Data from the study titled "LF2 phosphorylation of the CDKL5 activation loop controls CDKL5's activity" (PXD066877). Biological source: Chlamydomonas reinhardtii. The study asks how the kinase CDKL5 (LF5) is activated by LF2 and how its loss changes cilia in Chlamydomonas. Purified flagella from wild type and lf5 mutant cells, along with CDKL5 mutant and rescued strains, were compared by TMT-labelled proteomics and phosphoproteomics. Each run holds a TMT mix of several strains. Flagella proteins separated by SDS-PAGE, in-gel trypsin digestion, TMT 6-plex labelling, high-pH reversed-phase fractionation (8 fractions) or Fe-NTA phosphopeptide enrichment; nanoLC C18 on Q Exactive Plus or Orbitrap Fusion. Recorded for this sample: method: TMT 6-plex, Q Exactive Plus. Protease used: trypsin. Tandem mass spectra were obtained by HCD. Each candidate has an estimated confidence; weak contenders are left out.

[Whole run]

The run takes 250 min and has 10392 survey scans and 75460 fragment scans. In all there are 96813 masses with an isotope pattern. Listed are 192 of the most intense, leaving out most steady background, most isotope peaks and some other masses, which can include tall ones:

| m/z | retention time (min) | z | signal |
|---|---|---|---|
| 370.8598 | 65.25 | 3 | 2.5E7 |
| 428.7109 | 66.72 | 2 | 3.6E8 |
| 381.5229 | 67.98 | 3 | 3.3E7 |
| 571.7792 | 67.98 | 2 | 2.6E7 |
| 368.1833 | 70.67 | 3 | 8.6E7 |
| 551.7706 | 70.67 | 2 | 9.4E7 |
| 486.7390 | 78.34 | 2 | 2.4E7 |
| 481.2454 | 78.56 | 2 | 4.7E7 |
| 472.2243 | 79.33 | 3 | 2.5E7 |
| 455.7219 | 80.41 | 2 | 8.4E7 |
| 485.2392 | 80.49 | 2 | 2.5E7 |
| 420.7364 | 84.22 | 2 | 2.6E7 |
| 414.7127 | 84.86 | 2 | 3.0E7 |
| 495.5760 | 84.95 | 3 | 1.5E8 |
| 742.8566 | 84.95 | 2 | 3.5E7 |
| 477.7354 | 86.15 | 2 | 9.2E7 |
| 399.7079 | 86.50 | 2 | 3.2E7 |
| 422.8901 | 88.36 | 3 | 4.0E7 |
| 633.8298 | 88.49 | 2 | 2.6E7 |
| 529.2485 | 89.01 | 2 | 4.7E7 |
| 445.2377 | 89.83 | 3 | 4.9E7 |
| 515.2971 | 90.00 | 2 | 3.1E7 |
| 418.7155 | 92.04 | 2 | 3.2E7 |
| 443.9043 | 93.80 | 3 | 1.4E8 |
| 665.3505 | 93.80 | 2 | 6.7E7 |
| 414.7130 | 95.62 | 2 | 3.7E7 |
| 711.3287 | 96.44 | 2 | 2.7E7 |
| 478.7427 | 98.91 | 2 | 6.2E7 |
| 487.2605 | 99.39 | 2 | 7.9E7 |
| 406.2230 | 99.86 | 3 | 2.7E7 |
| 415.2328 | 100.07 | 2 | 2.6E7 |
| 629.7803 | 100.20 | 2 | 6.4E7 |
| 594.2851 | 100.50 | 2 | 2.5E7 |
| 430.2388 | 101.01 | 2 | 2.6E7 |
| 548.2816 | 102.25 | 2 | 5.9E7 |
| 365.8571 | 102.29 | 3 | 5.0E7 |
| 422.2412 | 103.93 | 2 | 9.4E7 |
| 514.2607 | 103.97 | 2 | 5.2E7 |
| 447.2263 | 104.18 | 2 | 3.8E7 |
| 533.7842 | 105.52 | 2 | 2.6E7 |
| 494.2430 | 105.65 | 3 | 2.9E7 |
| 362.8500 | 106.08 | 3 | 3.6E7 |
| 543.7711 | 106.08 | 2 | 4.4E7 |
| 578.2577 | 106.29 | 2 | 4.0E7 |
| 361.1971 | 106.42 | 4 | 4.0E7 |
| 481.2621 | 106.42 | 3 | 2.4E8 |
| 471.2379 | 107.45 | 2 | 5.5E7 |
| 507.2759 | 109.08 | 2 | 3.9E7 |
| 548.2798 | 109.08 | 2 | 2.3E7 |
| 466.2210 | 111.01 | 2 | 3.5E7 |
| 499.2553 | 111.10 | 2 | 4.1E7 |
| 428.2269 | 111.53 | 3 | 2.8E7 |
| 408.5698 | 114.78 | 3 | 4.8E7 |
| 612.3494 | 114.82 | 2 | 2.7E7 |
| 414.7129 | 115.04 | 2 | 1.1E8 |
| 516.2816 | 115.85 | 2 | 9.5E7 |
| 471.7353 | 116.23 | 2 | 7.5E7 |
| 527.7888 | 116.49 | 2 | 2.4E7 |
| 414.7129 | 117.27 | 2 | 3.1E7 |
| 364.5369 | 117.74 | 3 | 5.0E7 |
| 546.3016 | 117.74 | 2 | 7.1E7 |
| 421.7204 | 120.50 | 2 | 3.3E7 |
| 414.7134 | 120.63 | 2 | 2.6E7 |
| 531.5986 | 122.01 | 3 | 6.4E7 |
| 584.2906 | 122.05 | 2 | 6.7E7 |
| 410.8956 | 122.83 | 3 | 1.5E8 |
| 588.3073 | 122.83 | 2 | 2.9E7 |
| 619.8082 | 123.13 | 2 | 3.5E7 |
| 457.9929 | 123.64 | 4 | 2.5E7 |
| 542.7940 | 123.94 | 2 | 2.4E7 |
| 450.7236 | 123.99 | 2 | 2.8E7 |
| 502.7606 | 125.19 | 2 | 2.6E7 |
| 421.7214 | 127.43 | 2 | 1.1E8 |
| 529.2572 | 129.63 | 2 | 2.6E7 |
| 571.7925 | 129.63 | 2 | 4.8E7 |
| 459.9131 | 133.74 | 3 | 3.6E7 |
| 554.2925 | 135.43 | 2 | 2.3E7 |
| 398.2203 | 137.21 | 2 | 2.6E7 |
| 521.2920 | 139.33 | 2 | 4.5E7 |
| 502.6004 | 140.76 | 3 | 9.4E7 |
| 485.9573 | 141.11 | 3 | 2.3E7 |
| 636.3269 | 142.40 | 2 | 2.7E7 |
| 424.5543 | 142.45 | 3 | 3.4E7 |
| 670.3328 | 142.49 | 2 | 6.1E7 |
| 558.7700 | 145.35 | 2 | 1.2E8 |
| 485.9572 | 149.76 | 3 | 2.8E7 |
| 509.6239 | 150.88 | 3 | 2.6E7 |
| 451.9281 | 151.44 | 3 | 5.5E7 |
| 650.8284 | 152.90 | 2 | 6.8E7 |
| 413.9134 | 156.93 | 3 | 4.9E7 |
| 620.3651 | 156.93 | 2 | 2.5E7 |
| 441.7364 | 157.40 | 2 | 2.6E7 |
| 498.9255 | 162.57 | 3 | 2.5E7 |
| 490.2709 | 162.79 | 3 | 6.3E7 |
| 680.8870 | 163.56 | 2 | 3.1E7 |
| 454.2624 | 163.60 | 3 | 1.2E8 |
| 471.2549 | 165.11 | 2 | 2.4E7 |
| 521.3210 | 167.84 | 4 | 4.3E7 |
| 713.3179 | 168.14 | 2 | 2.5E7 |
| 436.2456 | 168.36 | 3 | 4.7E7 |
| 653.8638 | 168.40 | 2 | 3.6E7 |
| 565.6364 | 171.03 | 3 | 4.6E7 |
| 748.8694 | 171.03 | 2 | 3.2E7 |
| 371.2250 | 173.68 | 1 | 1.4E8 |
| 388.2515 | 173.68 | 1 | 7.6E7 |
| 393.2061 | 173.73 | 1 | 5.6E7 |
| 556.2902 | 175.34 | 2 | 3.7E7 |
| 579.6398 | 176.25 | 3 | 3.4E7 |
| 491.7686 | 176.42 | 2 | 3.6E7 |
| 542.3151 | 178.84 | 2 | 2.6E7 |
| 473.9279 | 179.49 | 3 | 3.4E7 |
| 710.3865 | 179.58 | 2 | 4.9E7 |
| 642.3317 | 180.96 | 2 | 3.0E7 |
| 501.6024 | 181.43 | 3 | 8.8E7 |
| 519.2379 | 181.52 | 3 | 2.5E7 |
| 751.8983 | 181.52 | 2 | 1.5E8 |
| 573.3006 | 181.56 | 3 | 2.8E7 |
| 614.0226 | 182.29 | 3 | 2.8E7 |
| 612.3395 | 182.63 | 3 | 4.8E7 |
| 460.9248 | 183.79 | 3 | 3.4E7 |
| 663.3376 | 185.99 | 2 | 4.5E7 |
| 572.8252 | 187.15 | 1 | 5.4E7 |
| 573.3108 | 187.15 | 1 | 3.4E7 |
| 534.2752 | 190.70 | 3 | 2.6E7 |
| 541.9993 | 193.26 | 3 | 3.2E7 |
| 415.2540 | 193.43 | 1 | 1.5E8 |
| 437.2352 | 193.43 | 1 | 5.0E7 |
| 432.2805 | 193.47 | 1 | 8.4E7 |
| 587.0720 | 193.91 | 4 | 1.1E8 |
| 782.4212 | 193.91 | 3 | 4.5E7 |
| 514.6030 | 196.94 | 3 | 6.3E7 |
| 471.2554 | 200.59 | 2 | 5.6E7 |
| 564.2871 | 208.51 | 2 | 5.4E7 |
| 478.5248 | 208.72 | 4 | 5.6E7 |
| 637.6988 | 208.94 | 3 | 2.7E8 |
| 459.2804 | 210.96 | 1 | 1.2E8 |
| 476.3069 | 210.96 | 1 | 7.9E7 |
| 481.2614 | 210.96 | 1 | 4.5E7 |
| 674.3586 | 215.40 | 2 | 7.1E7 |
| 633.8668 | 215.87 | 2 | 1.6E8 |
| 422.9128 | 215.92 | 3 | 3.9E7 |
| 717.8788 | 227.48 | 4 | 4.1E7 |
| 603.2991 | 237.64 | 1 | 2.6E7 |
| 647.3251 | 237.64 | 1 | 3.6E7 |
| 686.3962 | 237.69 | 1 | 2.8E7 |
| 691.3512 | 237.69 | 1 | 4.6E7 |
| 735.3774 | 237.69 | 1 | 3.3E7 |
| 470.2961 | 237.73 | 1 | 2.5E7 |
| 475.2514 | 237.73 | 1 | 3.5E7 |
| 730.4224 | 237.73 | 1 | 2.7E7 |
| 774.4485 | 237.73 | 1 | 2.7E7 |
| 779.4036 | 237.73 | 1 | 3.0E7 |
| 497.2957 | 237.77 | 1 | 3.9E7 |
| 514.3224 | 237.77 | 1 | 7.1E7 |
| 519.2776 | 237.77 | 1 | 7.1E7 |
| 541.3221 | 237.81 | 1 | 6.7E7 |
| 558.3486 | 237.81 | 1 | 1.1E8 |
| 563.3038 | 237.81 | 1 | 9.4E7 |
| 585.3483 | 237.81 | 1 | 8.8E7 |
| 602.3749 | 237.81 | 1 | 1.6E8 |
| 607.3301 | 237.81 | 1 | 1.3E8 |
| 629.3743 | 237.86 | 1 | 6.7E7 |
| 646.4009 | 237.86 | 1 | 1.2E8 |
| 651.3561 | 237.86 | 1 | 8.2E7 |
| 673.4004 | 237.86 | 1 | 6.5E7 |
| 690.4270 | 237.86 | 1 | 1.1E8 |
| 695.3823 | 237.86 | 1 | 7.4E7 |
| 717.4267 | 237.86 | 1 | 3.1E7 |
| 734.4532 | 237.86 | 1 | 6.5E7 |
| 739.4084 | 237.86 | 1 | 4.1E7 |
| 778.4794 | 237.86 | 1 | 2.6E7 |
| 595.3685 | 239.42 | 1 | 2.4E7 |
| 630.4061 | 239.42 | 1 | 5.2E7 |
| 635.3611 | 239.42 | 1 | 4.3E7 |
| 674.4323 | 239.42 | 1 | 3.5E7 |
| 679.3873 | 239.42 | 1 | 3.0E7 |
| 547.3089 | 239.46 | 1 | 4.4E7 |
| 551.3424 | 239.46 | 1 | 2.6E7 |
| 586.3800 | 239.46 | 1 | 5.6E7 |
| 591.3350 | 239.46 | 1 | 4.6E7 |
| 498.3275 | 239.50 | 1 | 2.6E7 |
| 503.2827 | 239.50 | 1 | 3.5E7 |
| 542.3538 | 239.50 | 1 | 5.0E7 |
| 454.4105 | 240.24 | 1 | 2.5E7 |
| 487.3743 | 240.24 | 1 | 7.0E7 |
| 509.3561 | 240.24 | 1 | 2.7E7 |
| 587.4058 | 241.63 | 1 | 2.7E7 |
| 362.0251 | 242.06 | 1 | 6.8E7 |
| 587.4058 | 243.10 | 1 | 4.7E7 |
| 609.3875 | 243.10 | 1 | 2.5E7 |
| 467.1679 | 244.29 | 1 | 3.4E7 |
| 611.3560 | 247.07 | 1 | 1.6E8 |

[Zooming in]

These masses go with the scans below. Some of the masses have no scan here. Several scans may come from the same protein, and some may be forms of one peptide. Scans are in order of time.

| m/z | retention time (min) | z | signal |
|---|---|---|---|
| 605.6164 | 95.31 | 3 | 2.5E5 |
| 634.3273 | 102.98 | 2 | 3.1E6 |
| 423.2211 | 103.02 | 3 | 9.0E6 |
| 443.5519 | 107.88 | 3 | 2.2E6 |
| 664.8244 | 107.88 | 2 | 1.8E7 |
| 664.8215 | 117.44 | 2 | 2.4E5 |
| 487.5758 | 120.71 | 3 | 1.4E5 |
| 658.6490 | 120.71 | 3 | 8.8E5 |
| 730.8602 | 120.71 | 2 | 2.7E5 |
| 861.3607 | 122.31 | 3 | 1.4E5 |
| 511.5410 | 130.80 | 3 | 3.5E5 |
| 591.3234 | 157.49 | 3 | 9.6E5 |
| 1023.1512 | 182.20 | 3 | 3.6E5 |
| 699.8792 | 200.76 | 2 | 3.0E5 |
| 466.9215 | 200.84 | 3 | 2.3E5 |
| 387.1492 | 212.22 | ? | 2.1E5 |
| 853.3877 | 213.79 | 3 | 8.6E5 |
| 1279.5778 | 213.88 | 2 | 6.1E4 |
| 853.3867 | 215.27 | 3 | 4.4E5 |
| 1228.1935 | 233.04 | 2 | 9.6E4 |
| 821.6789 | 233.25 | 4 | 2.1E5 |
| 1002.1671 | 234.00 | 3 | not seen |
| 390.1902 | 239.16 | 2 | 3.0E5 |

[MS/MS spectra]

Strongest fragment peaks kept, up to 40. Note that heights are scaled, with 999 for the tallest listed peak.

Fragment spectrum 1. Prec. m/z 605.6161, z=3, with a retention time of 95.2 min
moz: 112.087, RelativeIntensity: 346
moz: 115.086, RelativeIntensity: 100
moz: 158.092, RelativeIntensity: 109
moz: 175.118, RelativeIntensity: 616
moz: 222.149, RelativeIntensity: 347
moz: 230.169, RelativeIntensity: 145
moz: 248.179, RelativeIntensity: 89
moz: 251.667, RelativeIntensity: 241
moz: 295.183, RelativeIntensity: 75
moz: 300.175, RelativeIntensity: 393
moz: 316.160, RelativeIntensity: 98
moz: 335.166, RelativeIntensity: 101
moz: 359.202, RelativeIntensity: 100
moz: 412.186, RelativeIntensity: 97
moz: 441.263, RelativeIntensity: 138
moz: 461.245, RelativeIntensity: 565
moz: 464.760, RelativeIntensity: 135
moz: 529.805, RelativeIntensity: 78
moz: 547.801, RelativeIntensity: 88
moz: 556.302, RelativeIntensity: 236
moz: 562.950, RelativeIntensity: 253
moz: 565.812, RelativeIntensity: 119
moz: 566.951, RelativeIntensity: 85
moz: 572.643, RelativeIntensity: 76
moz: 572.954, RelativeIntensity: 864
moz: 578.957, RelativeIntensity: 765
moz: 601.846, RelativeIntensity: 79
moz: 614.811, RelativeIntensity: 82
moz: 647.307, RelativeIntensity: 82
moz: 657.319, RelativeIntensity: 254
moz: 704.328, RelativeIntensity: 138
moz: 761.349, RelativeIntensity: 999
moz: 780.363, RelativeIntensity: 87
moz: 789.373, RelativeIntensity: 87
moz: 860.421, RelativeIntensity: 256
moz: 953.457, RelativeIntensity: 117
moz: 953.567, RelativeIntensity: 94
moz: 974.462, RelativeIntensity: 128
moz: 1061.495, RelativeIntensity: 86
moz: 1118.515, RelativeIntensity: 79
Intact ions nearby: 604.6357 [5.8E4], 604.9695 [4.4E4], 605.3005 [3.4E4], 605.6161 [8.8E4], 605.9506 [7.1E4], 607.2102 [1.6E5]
Rank 1: (tmt)-GRSS(ph)GSGGVGGGEGAGTR - medium, 70%; else (tmt)-GRS(ph)SGSGGVGGGEGAGTR - very low, 30%
The peaks do not settle the modification site.
Protein: Threonylcarbamoyl-AMP synthase (CHLRE_05g234657v5, A0A2K3DSN0)
Peak identities (first sequence): {"112.09": "immonium R-17", "158.09": "y(1)-17", "175.12": "y(1)", "222.15": "b(2)^2", "230.17": "cleaved tag", "300.18": "b(4)-98^2", "316.16": "y(3)-17", "412.19": "b(6)-18^2", "461.25": "y(5)", "572.95": "p-98^3", "647.31": "y(7)", "657.32": "b(14)-98^2", "704.33": "y(8)", "761.35": "y(9)", "860.42": "y(10)", "974.46": "y(12)", "1061.50": "y(13)", "1118.52": "y(14)"}

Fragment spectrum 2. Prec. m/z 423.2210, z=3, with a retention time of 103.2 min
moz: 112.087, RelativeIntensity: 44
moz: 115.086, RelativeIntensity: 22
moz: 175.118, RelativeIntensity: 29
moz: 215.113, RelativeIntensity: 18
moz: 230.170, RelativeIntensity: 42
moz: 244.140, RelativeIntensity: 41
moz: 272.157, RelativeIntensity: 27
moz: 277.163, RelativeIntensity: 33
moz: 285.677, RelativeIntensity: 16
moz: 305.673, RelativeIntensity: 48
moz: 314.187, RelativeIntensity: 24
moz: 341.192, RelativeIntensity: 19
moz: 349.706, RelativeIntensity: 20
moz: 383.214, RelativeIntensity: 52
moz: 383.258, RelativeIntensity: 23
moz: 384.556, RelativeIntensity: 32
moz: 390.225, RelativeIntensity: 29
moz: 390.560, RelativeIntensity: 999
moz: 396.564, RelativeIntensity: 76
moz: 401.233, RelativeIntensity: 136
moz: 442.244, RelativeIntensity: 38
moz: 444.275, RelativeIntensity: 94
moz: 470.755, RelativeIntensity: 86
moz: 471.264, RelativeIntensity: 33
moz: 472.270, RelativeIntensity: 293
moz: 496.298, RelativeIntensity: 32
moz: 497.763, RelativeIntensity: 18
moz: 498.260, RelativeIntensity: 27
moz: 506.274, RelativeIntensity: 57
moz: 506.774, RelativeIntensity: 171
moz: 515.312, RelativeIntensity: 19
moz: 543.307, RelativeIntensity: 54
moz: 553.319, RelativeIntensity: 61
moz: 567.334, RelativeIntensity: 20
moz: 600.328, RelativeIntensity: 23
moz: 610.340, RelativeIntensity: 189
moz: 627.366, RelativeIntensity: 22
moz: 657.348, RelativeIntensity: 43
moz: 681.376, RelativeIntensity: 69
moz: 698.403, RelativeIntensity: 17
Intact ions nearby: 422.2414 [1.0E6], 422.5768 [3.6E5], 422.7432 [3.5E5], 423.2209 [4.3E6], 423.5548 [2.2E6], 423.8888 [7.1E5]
Rank 1: (tmt)-GGGAAGGLRS(ph)R - high, 99%
Protein: Uncharacterized protein (CHLRE_01g022750v5, A0A2K3E663)
Peak identities: {"112.09": "immonium R-17", "175.12": "y(1)", "230.17": "cleaved tag", "244.14": "y(2)-98", "285.68": "y(5)-98^2", "314.19": "y(6)-98^2", "349.71": "y(7)-98^2", "390.56": "p-98^3", "401.23": "b(3)", "442.24": "y(10)-98^2", "444.28": "a(4)", "472.27": "b(4)", "515.31": "a(5)", "543.31": "b(5)", "600.33": "b(6)", "627.37": "y(6)-98", "657.35": "b(7)", "698.40": "y(7)-98"}

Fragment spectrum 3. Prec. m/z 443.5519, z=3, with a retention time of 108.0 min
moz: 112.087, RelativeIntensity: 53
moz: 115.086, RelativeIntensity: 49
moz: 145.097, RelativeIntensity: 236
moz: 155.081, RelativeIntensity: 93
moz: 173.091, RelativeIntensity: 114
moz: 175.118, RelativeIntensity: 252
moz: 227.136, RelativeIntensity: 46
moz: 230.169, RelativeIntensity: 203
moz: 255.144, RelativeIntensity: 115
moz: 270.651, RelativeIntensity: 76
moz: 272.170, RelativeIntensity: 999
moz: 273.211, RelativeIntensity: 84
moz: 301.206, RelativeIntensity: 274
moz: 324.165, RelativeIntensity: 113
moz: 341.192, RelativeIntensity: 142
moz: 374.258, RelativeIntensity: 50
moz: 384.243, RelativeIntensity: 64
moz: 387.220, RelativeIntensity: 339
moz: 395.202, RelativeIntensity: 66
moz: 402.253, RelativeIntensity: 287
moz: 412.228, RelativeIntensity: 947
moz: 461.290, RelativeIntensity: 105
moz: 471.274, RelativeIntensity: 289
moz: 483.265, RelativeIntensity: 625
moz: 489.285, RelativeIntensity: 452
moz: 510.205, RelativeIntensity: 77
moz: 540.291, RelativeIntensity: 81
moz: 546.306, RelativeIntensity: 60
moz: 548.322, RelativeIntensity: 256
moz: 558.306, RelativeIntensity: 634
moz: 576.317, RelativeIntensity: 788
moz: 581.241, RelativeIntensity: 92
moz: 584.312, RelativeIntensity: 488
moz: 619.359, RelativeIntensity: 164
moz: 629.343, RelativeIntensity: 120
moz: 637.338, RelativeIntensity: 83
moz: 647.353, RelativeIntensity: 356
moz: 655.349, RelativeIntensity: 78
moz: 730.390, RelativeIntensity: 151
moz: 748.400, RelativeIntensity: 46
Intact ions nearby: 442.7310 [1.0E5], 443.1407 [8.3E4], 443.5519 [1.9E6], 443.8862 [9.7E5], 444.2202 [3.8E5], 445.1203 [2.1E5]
Rank 1: (tmt)-ATSSATAAS(ph)PR - high, 99%
Protein: Uncharacterized protein (CHLRE_01g022750v5, A0A2K3E663)
Peak identities: {"112.09": "immonium R-17", "145.10": "internal AT-28", "155.08": "internal AT-18", "173.09": "internal AT", "175.12": "y(1)", "230.17": "cleaved tag", "255.14": "y(2)-17", "272.17": "y(2)", "273.21": "a(1)", "301.21": "b(1)", "341.19": "y(3)-98", "374.26": "a(2)", "384.24": "b(2)-18", "402.25": "b(2)", "412.23": "y(4)-98", "461.29": "a(3)", "471.27": "b(3)-18", "483.27": "y(5)-98", "489.29": "b(3)", "510.21": "y(4)", "548.32": "a(4)", "558.31": "b(4)-18", "576.32": "b(4)", "581.24": "y(5)", "584.31": "y(6)-98", "619.36": "a(5)", "629.34": "b(5)-18", "647.35": "b(5)", "655.35": "y(7)-98", "730.39": "b(6)-18", "748.40": "b(6)"}

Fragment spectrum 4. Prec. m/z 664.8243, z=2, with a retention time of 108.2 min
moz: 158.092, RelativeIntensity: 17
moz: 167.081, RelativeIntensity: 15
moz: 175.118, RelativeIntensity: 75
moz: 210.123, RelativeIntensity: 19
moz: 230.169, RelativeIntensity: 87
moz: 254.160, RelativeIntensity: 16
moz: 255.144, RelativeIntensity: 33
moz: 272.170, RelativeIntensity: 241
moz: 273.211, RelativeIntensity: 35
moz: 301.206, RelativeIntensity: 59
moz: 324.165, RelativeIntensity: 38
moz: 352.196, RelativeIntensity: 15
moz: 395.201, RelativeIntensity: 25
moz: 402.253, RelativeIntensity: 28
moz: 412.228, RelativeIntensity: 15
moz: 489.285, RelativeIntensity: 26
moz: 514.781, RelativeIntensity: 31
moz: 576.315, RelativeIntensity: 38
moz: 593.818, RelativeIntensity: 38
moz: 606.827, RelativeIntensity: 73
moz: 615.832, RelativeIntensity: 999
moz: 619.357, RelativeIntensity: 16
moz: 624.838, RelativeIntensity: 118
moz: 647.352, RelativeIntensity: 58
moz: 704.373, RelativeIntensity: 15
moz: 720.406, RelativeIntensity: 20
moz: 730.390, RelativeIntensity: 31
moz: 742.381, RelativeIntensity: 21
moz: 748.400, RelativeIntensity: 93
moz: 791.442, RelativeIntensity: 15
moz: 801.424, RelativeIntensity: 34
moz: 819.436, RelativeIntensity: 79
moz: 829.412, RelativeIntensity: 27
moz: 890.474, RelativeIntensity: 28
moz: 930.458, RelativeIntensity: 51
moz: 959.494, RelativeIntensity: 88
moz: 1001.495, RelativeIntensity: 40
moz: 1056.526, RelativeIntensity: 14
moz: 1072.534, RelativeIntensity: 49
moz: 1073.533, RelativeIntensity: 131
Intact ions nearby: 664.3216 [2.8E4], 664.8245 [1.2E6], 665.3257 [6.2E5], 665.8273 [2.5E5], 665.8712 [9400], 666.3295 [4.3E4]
Same neutral mass as scan 3, at another charge and at about the same time. Shared peaks include that scan's b(1), b(2), b(3), b(4), b(5), b(6), y(1) and y(2).
Rank 1: (tmt)-ATSSATAAS(ph)PR - high, 99%
Protein: Uncharacterized protein (CHLRE_01g022750v5, A0A2K3E663)
Peak identities: {"158.09": "y(1)-17", "175.12": "y(1)", "230.17": "cleaved tag", "254.16": "y(2)-18", "255.14": "y(2)-17", "272.17": "y(2)", "273.21": "a(1)", "301.21": "b(1)", "402.25": "b(2)", "412.23": "y(4)-98", "489.29": "b(3)", "576.32": "b(4)", "615.83": "p-98^2", "619.36": "a(5)", "647.35": "b(5)", "720.41": "a(6)", "730.39": "b(6)-18", "742.38": "y(8)-98", "748.40": "b(6)", "791.44": "a(7)", "801.42": "b(7)-18", "819.44": "b(7)", "829.41": "y(9)-98", "890.47": "b(8)", "930.46": "y(10)-98", "959.49": "b(9)-98"}

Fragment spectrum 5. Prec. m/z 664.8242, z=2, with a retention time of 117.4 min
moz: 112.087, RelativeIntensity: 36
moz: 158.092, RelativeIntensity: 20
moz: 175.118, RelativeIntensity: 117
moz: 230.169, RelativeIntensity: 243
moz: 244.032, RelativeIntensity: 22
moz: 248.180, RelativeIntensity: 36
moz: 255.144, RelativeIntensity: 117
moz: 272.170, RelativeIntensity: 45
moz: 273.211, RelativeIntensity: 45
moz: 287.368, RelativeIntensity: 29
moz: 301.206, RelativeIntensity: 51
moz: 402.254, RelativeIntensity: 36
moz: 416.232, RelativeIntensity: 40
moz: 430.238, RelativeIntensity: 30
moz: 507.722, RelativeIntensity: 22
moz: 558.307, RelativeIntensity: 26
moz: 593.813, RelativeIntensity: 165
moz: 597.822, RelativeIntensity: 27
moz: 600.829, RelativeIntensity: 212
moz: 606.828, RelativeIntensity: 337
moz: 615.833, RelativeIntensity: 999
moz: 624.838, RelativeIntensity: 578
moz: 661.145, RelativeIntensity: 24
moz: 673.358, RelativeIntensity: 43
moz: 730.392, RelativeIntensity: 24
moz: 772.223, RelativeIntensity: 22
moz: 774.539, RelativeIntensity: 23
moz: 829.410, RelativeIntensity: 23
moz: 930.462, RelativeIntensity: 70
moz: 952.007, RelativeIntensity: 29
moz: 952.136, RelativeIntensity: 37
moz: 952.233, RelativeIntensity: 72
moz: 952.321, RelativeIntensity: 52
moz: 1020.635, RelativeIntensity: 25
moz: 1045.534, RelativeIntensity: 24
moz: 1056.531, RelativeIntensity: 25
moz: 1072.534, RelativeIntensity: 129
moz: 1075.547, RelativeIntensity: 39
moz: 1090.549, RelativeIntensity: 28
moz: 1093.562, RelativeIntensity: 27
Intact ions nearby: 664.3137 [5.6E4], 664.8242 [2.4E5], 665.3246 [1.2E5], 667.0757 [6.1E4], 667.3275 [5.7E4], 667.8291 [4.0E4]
Rank 1: (tmt)-ATSS(ph)ATAASPR - low, 50%; else (tmt)-ATS(ph)SATAASPR - low, 45%
The peaks do not settle the modification site.
Protein: Uncharacterized protein (CHLRE_01g022750v5, A0A2K3E663)
Peak identities (first sequence): {"112.09": "immonium R-17", "158.09": "y(1)-17", "175.12": "y(1)", "230.17": "cleaved tag", "255.14": "y(2)-17", "272.17": "y(2)", "273.21": "a(1)", "301.21": "b(1)", "402.25": "b(2)", "430.24": "y(4)", "558.31": "b(4)-98", "615.83": "p-98^2", "673.36": "y(7)", "730.39": "b(6)-98", "829.41": "y(9)-98", "930.46": "y(10)-98"}

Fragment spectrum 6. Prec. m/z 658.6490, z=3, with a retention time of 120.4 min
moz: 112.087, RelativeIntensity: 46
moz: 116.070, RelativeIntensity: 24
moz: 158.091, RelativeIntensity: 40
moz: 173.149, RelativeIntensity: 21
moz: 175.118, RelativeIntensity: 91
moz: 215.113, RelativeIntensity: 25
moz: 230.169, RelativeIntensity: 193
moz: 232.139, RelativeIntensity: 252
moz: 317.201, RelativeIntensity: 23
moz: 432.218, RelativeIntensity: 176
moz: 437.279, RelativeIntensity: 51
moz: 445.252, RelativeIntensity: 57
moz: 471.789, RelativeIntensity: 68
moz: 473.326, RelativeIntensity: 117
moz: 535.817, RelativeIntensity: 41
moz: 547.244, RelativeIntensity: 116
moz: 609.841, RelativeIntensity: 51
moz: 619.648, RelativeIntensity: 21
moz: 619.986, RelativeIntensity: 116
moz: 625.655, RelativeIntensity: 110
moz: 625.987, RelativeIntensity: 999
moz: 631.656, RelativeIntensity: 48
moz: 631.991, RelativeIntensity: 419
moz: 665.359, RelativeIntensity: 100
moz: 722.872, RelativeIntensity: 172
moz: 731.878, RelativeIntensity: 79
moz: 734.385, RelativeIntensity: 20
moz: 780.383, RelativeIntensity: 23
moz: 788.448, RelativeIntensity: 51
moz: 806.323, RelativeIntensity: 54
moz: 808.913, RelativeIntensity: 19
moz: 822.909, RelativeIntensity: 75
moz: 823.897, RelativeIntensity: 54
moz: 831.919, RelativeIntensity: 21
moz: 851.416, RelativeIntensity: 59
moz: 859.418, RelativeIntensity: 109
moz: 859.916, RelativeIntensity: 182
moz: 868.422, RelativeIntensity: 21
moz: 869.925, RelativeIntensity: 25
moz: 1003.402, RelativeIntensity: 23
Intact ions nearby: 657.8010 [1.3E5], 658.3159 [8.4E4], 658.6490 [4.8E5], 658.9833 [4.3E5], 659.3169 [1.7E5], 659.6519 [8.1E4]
Rank 1: (tmt)-SAGAK(tmt)S(ph)QSGDDAEGR - high, 99%
Protein: Uncharacterized protein (CHLRE_01g022750v5, A0A2K3E663)
Peak identities: {"112.09": "immonium R-17", "158.09": "y(1)-17", "175.12": "y(1)", "215.11": "y(2)-17", "230.17": "cleaved tag", "232.14": "y(2)", "317.20": "b(1)", "432.22": "y(4)", "437.28": "b(5)^2", "471.79": "b(6)-98^2", "535.82": "b(7)-98^2", "547.24": "y(5)", "625.99": "p-98^3", "665.36": "b(10)-98^2", "722.87": "b(11)-98^2", "780.38": "y(14)-98^2", "806.32": "y(8)", "822.91": "b(13)-98^2", "851.42": "b(14)-98^2", "1003.40": "y(10)-98"}

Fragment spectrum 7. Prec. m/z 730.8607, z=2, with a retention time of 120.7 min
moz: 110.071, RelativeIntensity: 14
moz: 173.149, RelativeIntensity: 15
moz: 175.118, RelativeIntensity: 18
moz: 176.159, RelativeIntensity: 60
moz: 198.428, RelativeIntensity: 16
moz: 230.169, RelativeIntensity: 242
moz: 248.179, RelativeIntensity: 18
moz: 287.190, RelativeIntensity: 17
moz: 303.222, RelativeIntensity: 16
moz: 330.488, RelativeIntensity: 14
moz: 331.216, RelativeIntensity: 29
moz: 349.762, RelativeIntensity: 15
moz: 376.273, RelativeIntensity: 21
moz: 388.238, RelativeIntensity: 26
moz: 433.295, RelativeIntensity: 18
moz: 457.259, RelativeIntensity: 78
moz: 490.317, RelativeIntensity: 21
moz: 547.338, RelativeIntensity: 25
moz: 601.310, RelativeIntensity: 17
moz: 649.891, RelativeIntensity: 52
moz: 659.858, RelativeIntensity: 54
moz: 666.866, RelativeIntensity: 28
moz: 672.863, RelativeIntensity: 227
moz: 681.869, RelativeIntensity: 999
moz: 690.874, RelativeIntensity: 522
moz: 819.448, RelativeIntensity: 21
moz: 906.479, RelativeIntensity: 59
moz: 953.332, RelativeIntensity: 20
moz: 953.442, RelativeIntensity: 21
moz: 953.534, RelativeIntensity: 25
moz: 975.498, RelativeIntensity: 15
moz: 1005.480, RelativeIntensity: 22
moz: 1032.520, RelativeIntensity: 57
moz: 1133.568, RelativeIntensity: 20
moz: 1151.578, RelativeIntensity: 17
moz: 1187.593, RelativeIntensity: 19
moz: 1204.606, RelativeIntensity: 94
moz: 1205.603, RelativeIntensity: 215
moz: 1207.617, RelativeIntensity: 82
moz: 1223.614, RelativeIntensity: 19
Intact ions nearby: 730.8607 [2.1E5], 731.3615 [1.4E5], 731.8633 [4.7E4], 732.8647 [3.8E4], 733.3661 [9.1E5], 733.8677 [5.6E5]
Rank 1: (tmt)-TGS(ph)SGGGTGGGK(tmt) - high, 99%
Protein: F-box domain-containing protein (CHLRE_10g463250v5, A0A2K3DC18)
Peak identities: {"230.17": "cleaved tag", "303.22": "a(1)", "331.22": "b(1)", "376.27": "y(1)", "388.24": "b(2)", "433.30": "y(2)", "457.26": "b(3)-98", "490.32": "y(3)", "547.34": "y(4)", "601.31": "b(5)-98", "681.87": "p-98^2", "819.45": "y(8)", "906.48": "y(9)", "975.50": "y(10)-98", "1032.52": "y(11)-98"}

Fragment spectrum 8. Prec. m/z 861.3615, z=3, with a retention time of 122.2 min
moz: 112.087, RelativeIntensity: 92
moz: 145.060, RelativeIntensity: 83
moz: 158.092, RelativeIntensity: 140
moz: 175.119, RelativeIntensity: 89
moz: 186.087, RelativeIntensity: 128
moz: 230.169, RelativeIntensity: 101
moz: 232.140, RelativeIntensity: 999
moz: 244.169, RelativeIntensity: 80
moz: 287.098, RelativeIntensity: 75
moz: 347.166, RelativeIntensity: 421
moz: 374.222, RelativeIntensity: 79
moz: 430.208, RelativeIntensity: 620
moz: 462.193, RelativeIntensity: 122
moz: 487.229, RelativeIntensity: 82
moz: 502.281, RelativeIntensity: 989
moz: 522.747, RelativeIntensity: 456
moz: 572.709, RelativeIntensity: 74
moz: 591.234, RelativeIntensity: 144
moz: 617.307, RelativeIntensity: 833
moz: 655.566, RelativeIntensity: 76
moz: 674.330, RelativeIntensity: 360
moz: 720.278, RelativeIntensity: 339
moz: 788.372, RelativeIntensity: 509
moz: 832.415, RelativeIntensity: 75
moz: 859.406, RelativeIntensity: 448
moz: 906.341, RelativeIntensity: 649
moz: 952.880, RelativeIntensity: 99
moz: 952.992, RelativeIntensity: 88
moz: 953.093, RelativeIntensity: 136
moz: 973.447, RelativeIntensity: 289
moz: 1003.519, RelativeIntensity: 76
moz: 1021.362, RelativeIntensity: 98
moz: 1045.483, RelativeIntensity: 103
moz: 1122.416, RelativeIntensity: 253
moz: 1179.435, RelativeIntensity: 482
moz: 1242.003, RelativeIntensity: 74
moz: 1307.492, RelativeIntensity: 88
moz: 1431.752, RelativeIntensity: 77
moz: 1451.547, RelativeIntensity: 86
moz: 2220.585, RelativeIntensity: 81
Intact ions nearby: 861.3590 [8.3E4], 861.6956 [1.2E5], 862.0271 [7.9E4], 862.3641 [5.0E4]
Rank 1: (tmt)-GSGAN(deam)GNANASGSGAGTDGEEEDDGR - high, 99%
Protein: Uncharacterized protein (CHLRE_01g022750v5, A0A2K3E663)
Peak identities: {"112.09": "immonium R-17", "145.06": "internal SG", "158.09": "y(1)-17", "175.12": "y(1)", "186.09": "internal NA", "230.17": "cleaved tag", "232.14": "y(2)", "287.10": "internal N(deam)GN", "347.17": "y(3)", "374.22": "b(2)", "462.19": "y(4)", "502.28": "b(4)", "591.23": "y(5)", "617.31": "b(5)", "674.33": "b(6)", "720.28": "y(6)", "788.37": "b(7)", "859.41": "b(8)", "906.34": "y(8)", "973.45": "b(9)", "1021.36": "y(9)", "1122.42": "y(10)", "1179.44": "y(11)", "1307.49": "y(13)", "1451.55": "y(15)"}

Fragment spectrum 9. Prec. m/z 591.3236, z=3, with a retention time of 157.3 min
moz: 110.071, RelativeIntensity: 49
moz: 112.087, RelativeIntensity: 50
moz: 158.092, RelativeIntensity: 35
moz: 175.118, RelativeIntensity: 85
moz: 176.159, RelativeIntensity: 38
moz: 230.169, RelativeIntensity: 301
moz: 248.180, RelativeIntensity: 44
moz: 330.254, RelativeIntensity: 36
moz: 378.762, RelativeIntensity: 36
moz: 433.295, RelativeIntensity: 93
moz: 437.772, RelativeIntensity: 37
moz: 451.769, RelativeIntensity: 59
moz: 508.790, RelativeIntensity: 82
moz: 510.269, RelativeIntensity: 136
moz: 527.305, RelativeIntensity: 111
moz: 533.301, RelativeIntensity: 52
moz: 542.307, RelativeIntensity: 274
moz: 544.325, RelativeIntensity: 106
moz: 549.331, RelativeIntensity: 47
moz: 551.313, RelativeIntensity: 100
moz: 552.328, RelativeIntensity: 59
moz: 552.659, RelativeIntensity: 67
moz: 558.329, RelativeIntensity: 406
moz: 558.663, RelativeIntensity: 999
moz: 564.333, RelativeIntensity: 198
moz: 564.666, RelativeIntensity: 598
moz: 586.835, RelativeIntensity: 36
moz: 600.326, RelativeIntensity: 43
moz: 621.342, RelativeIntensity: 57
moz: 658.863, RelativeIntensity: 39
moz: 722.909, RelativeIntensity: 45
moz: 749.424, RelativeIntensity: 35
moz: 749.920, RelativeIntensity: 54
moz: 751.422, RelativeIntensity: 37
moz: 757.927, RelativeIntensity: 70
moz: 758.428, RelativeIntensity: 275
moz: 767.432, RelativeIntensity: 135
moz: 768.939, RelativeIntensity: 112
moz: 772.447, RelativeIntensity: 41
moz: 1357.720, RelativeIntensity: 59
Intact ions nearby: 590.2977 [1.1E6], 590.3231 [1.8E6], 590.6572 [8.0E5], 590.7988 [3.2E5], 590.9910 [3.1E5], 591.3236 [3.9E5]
Rank 1: (tmt)-GK(tmt)EEGGVGS(ph)GK(tmt) - high, 99%
Protein: Uncharacterized protein (CHLRE_01g022750v5, A0A2K3E663)
Peak identities: {"230.17": "cleaved tag", "433.30": "y(2)", "451.77": "b(4)^2", "508.79": "b(6)^2", "558.33": "b(7)^2", "558.66": "p-98^3", "586.84": "b(8)^2", "621.34": "b(9)-98^2", "772.45": "y(7)-98"}

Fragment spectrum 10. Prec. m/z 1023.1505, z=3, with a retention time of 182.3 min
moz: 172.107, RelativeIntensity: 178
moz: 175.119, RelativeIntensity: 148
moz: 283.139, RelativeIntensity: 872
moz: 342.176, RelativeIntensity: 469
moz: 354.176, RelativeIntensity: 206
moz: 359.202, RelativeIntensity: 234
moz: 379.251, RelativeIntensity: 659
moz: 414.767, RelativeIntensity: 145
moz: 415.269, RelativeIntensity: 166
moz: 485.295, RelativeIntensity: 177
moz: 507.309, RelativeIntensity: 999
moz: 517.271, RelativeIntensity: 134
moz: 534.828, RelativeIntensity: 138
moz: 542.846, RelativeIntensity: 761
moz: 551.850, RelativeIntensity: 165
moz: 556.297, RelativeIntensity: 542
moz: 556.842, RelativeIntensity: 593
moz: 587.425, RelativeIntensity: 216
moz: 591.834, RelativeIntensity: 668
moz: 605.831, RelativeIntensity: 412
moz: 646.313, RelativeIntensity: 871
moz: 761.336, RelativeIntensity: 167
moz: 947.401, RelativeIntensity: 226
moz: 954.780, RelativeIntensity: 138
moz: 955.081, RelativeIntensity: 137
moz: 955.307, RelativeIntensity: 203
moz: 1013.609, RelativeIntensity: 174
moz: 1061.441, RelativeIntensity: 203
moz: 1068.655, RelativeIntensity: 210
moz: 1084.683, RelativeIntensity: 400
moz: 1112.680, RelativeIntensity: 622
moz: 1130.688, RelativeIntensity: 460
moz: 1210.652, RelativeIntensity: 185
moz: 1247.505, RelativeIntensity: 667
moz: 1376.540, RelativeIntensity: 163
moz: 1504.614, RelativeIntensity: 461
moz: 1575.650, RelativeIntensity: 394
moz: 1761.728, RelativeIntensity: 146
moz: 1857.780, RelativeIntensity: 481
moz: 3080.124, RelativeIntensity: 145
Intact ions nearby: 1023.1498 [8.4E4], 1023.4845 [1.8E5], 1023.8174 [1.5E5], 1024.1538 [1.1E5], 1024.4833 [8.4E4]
Rank 1: (tmt)-GEVLEVPQEQEQQPEGGGEAEGQEER - low, 60%
Protein: RRM domain-containing protein (CHLRE_14g633400v5, A0A2K3CZ00), if the peptide is right
Peak identities: {"175.12": "y(1)", "947.40": "y(8)", "1061.44": "y(10)", "1210.65": "b(9)", "1247.51": "y(12)", "1857.78": "y(17)"}

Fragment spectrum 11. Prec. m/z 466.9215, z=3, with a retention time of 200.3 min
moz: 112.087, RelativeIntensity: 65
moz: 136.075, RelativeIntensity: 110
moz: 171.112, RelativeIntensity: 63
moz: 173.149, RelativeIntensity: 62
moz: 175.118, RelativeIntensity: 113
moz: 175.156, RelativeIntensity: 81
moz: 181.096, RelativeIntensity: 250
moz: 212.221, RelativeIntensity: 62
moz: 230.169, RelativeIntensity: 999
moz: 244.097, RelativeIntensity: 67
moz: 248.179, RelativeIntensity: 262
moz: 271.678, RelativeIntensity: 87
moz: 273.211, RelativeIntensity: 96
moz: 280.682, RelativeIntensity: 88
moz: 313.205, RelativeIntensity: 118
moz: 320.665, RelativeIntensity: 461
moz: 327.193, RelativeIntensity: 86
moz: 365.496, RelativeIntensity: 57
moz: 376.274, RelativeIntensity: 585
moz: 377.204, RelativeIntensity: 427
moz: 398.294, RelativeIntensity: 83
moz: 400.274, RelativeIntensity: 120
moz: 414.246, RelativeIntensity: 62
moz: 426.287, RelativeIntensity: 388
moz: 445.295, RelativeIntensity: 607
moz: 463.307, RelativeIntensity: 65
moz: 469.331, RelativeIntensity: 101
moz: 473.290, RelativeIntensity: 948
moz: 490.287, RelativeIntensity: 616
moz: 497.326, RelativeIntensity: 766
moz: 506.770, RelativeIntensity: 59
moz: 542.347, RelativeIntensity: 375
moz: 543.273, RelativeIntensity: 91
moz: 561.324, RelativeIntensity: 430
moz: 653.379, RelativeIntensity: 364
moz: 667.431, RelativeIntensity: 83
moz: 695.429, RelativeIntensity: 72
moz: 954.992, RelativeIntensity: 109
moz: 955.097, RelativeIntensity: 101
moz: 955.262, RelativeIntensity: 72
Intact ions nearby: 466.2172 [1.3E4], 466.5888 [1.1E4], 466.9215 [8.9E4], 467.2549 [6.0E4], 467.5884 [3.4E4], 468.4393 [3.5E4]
Rank 1: (tmt)-M(ox)LAPTPS(ph)K(tmt) - fairly high, 85%
Protein: Uncharacterized protein (CHLRE_01g022750v5, A0A2K3E663)
Peak identities: {"230.17": "cleaved tag", "271.68": "y(3)-98^2", "320.67": "y(3)^2", "376.27": "y(1)", "377.20": "b(1)", "426.29": "b(2)-64", "445.30": "y(2)-98", "490.29": "b(2)", "497.33": "b(3)-64", "542.35": "y(3)-98", "543.27": "y(2)", "561.32": "b(3)", "695.43": "b(5)-64"}

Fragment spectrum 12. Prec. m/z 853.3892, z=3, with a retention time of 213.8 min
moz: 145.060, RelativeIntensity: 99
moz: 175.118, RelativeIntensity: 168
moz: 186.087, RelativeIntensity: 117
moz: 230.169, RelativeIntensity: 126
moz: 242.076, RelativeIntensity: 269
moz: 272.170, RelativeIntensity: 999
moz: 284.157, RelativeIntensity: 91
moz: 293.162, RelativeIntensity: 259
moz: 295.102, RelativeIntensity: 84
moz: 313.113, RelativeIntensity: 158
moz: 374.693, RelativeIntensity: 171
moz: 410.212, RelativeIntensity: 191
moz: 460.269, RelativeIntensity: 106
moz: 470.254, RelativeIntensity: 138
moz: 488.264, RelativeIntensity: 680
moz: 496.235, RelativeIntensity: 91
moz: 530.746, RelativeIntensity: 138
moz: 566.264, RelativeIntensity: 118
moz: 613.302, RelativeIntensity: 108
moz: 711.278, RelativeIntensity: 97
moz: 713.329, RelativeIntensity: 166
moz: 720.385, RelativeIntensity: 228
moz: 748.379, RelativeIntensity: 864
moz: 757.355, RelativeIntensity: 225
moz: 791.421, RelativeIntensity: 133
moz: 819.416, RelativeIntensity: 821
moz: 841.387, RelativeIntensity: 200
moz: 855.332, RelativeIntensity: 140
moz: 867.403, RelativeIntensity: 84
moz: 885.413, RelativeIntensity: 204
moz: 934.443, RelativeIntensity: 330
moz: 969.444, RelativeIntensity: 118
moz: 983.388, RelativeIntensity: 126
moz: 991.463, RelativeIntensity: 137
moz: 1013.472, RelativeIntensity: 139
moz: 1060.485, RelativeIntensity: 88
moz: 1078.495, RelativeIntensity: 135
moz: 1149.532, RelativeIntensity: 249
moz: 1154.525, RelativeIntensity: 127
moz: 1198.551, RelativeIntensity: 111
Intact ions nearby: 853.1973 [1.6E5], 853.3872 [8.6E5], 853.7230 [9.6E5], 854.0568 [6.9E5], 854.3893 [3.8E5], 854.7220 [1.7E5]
Rank 1: (tmt)-GGGSPYAN(deam)GSALGGAGAGAGSGGGTS(ph)PR - fairly high, 90%
Protein: Uncharacterized protein (CHLRE_01g022750v5, A0A2K3E663)
Peak identities: {"145.06": "internal GS", "175.12": "y(1)", "186.09": "internal GGA", "230.17": "cleaved tag", "272.17": "y(2)", "460.27": "a(4)", "470.25": "b(4)-18", "488.26": "b(4)", "613.30": "y(7)-98", "711.28": "y(7)", "720.39": "a(6)", "748.38": "b(6)", "757.36": "y(9)-98", "791.42": "a(7)", "819.42": "b(7)", "855.33": "y(9)", "885.41": "y(11)-98", "934.44": "b(8)", "983.39": "y(11)", "991.46": "b(9)", "1013.47": "y(13)-98", "1060.49": "b(10)-18", "1078.50": "b(10)", "1149.53": "b(11)", "1198.55": "y(16)-98"}

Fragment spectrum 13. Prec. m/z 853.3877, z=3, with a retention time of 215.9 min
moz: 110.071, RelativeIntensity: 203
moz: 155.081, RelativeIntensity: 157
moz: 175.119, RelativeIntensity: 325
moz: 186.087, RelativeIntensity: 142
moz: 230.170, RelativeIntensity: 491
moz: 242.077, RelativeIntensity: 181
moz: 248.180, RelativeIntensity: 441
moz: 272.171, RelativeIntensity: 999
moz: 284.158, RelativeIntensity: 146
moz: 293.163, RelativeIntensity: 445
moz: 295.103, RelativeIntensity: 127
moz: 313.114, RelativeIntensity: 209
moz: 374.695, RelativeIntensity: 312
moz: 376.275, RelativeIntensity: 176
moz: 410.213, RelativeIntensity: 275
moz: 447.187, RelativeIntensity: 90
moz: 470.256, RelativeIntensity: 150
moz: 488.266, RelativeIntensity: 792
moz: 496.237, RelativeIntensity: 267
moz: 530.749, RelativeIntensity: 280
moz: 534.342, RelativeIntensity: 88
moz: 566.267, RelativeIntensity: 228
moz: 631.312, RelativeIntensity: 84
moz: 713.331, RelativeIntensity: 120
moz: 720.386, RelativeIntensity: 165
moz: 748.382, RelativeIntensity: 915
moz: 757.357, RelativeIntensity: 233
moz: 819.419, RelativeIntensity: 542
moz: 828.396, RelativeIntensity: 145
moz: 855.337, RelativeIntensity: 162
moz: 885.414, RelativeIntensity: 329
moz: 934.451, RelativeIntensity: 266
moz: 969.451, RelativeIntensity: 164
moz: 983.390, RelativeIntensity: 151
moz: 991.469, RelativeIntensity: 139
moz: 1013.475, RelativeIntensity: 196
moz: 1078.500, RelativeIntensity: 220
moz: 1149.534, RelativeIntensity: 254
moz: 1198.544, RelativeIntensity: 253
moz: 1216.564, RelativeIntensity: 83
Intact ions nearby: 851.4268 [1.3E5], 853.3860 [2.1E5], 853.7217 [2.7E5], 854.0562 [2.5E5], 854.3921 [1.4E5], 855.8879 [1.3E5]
Same precursor as scan 12, but 2 min later. A modification may sit on another residue here, which would move the fragments between the two sites. Recurring here: that scan's b(8), b(9), b(10), b(11), y(1), y(2), y(9) and y(11).
Rank 1: (tmt)-GGGSPYAN(deam)GSALGGAGAGAGS(ph)GGGTSPR - fairly high, 90%
Protein: Uncharacterized protein (CHLRE_01g022750v5, A0A2K3E663)
Peak identities: {"175.12": "y(1)", "186.09": "internal GGA", "230.17": "cleaved tag", "272.17": "y(2)", "447.19": "internal PYAN(deam)", "470.26": "b(4)-18", "488.27": "b(4)", "631.31": "y(7)", "720.39": "a(6)", "748.38": "b(6)", "757.36": "y(9)-98", "819.42": "b(7)", "828.40": "y(10)-98", "855.34": "y(9)", "885.41": "y(11)-98", "934.45": "b(8)", "983.39": "y(11)", "991.47": "b(9)", "1013.48": "y(13)-98", "1078.50": "b(10)", "1149.53": "b(11)", "1198.54": "y(16)-98"}

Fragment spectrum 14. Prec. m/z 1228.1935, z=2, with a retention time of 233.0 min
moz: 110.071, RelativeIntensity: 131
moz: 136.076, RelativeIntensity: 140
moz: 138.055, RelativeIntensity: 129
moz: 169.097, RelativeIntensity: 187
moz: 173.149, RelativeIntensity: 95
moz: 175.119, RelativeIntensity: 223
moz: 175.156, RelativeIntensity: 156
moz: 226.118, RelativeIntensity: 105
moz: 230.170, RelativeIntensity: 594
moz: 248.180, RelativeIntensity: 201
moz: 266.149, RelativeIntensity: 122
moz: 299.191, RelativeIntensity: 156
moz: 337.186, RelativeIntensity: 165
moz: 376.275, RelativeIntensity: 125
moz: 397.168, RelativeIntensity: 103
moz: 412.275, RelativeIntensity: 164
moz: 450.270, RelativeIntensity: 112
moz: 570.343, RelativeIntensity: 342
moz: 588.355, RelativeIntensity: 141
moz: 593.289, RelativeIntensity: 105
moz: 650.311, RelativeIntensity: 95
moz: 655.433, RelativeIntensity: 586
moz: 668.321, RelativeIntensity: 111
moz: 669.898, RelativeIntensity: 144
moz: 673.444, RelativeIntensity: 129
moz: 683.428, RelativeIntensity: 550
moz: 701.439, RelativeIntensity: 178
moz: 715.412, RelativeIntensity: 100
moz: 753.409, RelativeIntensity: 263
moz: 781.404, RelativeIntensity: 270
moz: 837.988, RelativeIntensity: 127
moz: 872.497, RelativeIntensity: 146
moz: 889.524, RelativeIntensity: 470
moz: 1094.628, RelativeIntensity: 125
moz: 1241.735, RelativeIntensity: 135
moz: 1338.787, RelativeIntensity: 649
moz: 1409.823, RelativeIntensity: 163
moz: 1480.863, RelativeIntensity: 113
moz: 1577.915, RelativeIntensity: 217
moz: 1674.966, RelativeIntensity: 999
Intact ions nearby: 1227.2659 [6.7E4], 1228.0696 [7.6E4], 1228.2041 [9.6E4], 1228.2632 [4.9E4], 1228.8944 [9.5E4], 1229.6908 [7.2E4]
Rank 1: (tmt)-S(ph)LTGLPPAAPPLAAPPAPAPLAR - high, 99%
Protein: Uncharacterized protein (CHLRE_01g022750v5, A0A2K3E663)
Peak identities: {"169.10": "internal PA", "175.12": "y(1)", "230.17": "cleaved tag", "266.15": "internal PPA", "337.19": "internal PPAA", "397.17": "b(1)", "412.28": "b(2)-98", "450.27": "internal PPLAA", "570.34": "b(4)-98", "593.29": "b(3)-18", "650.31": "b(4)-18", "668.32": "b(4)", "669.90": "y(14)^2", "683.43": "b(5)-98", "753.41": "a(5)", "781.40": "b(5)", "837.99": "y(18)^2", "872.50": "y(9)-17", "889.52": "y(9)", "1241.74": "y(13)", "1338.79": "y(14)", "1409.82": "y(15)", "1480.86": "y(16)", "1577.92": "y(17)", "1674.97": "y(18)"}

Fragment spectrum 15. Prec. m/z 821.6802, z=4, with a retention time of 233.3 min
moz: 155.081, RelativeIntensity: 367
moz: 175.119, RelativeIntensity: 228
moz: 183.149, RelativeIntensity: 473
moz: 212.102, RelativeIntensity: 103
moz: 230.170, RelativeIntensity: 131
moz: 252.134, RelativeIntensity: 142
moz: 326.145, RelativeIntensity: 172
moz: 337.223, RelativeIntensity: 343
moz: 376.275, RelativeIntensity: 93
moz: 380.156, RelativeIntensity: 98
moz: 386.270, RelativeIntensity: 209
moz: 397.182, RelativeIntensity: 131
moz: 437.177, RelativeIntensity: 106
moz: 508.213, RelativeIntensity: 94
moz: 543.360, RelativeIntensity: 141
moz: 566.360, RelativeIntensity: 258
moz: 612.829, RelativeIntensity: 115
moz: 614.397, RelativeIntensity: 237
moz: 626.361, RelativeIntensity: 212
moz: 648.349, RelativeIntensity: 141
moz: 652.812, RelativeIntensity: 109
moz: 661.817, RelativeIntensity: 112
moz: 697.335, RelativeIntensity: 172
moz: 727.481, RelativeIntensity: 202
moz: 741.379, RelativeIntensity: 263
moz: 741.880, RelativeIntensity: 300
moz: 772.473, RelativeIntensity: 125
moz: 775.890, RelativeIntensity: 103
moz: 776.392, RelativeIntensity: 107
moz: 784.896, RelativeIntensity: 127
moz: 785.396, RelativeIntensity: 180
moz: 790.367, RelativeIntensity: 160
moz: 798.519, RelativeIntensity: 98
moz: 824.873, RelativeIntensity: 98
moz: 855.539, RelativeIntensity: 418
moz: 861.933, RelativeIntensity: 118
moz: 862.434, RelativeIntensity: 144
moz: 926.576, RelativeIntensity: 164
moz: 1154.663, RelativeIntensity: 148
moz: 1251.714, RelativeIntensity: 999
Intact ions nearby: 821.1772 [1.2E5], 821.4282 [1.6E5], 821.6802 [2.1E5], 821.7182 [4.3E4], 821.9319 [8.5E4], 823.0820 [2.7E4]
Rank 1: (tmt)-RPTAEVGT(ph)GSGAADSPGPIPGGNAGALAAALLR with an M+2 precursor - low, 40%; else (tmt)-RPTAEVGTGS(ph)GAADSPGPIPGGNAGALAAALLR with an M+2 precursor - very low, 30%; else (tmt)-RPT(ph)AEVGTGSGAADSPGPIPGGNAGALAAALLR with an M+2 precursor - very low, 20%
The peaks do not settle the modification site.
Protein: Uncharacterized protein (CHLRE_01g022750v5, A0A2K3E663)
Peak identities (first sequence): {"155.08": "internal PG", "175.12": "y(1)", "212.10": "internal PGG", "230.17": "cleaved tag", "252.13": "internal PGP", "326.15": "internal PGGN", "386.27": "b(1)", "397.18": "internal PGGNA", "543.36": "y(5)", "566.36": "b(3)-18", "612.83": "b(11)-98^2", "614.40": "y(6)", "626.36": "y(14)^2", "648.35": "b(12)-98^2", "652.81": "b(11)-18^2", "661.82": "b(11)^2", "697.34": "b(12)^2", "727.48": "y(7)", "741.38": "b(14)-98^2", "741.88": "b(14)-98^2+i", "784.90": "b(15)-98^2", "785.40": "b(15)-98^2+i", "790.37": "b(14)^2", "798.52": "y(8)", "824.87": "b(15)-18^2", "855.54": "y(9)", "861.93": "b(17)-98^2", "862.43": "b(17)-98^2+i", "926.58": "y(10)", "1154.66": "y(13)", "1251.71": "y(14)"}

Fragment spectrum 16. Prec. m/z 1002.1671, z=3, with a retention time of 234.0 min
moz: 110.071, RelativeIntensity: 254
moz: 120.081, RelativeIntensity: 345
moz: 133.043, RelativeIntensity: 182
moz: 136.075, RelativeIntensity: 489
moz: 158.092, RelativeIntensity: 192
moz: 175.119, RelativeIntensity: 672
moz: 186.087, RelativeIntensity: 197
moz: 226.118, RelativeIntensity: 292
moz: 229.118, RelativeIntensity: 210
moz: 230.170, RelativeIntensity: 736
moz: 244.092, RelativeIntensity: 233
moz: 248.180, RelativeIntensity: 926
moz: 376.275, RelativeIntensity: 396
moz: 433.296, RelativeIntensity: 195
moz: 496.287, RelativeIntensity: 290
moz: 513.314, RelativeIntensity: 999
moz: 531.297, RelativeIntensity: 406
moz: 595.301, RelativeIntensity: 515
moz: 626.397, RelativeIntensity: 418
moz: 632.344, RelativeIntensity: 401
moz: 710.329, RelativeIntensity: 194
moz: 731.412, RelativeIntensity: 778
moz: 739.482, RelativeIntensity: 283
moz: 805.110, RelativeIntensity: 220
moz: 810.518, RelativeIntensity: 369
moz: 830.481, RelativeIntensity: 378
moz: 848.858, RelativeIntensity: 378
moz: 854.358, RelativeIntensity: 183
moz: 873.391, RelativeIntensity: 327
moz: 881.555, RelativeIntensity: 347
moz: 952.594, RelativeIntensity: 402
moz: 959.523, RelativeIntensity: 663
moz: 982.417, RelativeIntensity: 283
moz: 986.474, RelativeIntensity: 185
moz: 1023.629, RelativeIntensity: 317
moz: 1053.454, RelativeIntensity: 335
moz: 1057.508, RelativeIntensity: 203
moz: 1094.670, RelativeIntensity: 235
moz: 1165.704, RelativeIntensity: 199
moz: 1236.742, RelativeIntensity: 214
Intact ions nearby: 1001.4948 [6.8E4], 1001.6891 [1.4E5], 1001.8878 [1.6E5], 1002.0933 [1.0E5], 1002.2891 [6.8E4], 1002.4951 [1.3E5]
Rank 1: (tmt)-NS(ph)ASGGAGAAGSAN(deam)GANAAAAAAAAALLPQLR with an M+1 precursor - medium, 80%; else (tmt)-NS(ph)ASGGAGAAGSANGAN(deam)AAAAAAAAALLPQLR with an M+1 precursor - very low, 10%
Protein: Uncharacterized protein (CHLRE_01g022750v5, A0A2K3E663)
Peak identities (first sequence): {"158.09": "y(1)-17", "175.12": "y(1)", "186.09": "internal GGA", "230.17": "cleaved tag", "244.09": "internal AN(deam)G", "496.29": "y(4)-17", "513.31": "y(4)", "626.40": "y(5)", "739.48": "y(6)", "810.52": "y(7)", "854.36": "b(7)", "881.56": "y(8)", "952.59": "y(9)", "982.42": "b(9)", "1023.63": "y(10)", "1053.45": "b(10)", "1094.67": "y(11)", "1165.70": "y(12)", "1236.74": "y(13)"}

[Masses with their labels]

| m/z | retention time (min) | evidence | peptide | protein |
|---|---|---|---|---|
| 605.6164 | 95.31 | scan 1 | (tmt)-GRSS(ph)GSGGVGGGEGAGTR (site uncertain) | Threonylcarbamoyl-AMP synthase (A0A2K3DSN0) |
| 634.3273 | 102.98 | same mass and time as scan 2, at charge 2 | (tmt)-GGGAAGGLRS(ph)R | Uncharacterized protein (A0A2K3E663) |
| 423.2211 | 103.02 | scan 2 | (tmt)-GGGAAGGLRS(ph)R | Uncharacterized protein (A0A2K3E663) |
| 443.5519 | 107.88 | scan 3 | (tmt)-ATSSATAAS(ph)PR | Uncharacterized protein (A0A2K3E663) |
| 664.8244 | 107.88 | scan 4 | (tmt)-ATSSATAAS(ph)PR | Uncharacterized protein (A0A2K3E663) |
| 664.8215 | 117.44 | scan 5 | (tmt)-ATSS(ph)ATAASPR (site uncertain) | Uncharacterized protein (A0A2K3E663) |
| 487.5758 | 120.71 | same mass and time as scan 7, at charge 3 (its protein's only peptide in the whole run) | (tmt)-TGS(ph)SGGGTGGGK(tmt) | F-box domain-containing protein (A0A2K3DC18) (rests on one peptide) |
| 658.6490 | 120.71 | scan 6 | (tmt)-SAGAK(tmt)S(ph)QSGDDAEGR | Uncharacterized protein (A0A2K3E663) |
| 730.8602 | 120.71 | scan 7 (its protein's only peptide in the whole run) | (tmt)-TGS(ph)SGGGTGGGK(tmt) | F-box domain-containing protein (A0A2K3DC18) (rests on one peptide) |
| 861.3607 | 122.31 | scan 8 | (tmt)-GSGAN(deam)GNANASGSGAGTDGEEEDDGR | Uncharacterized protein (A0A2K3E663) |
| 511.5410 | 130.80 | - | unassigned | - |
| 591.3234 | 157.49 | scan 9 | (tmt)-GK(tmt)EEGGVGS(ph)GK(tmt) | Uncharacterized protein (A0A2K3E663) |
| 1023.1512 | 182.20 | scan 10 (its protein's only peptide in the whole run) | (tmt)-GEVLEVPQEQEQQPEGGGEAEGQEER (uncertain) | RRM domain-containing protein (A0A2K3CZ00), if the peptide is right (rests on one peptide) |
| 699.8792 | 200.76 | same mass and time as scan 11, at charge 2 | (tmt)-M(ox)LAPTPS(ph)K(tmt) | Uncharacterized protein (A0A2K3E663) |
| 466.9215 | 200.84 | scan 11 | (tmt)-M(ox)LAPTPS(ph)K(tmt) | Uncharacterized protein (A0A2K3E663) |
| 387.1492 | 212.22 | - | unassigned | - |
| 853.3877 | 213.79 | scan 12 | (tmt)-GGGSPYAN(deam)GSALGGAGAGAGSGGGTS(ph)PR | Uncharacterized protein (A0A2K3E663) |
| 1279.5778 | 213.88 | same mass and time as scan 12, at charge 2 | (tmt)-GGGSPYAN(deam)GSALGGAGAGAGSGGGTS(ph)PR | Uncharacterized protein (A0A2K3E663) |
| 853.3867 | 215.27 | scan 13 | (tmt)-GGGSPYAN(deam)GSALGGAGAGAGS(ph)GGGTSPR | Uncharacterized protein (A0A2K3E663) |
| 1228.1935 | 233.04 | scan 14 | (tmt)-S(ph)LTGLPPAAPPLAAPPAPAPLAR | Uncharacterized protein (A0A2K3E663) |
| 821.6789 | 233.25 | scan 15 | (tmt)-RPTAEVGT(ph)GSGAADSPGPIPGGNAGALAAALLR with an M+2 precursor (site uncertain) | Uncharacterized protein (A0A2K3E663) |
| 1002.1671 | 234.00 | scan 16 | (tmt)-NS(ph)ASGGAGAAGSAN(deam)GANAAAAAAAAALLPQLR with an M+1 precursor (uncertain) | Uncharacterized protein (A0A2K3E663) |
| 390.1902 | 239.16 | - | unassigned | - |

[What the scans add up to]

- Scans 2, 3, 4, 5, 6, 8, 9, 11, 12, 13, 14, 15 and 16: 10 peptides of Uncharacterized protein (CHLRE_01g022750v5, A0A2K3E663). These scans cover residues 796-806, 995-1038, 1080-1102, 1555-1586, 2020-2053, 2101-2128 and 2162-2187 of its 2577 residues.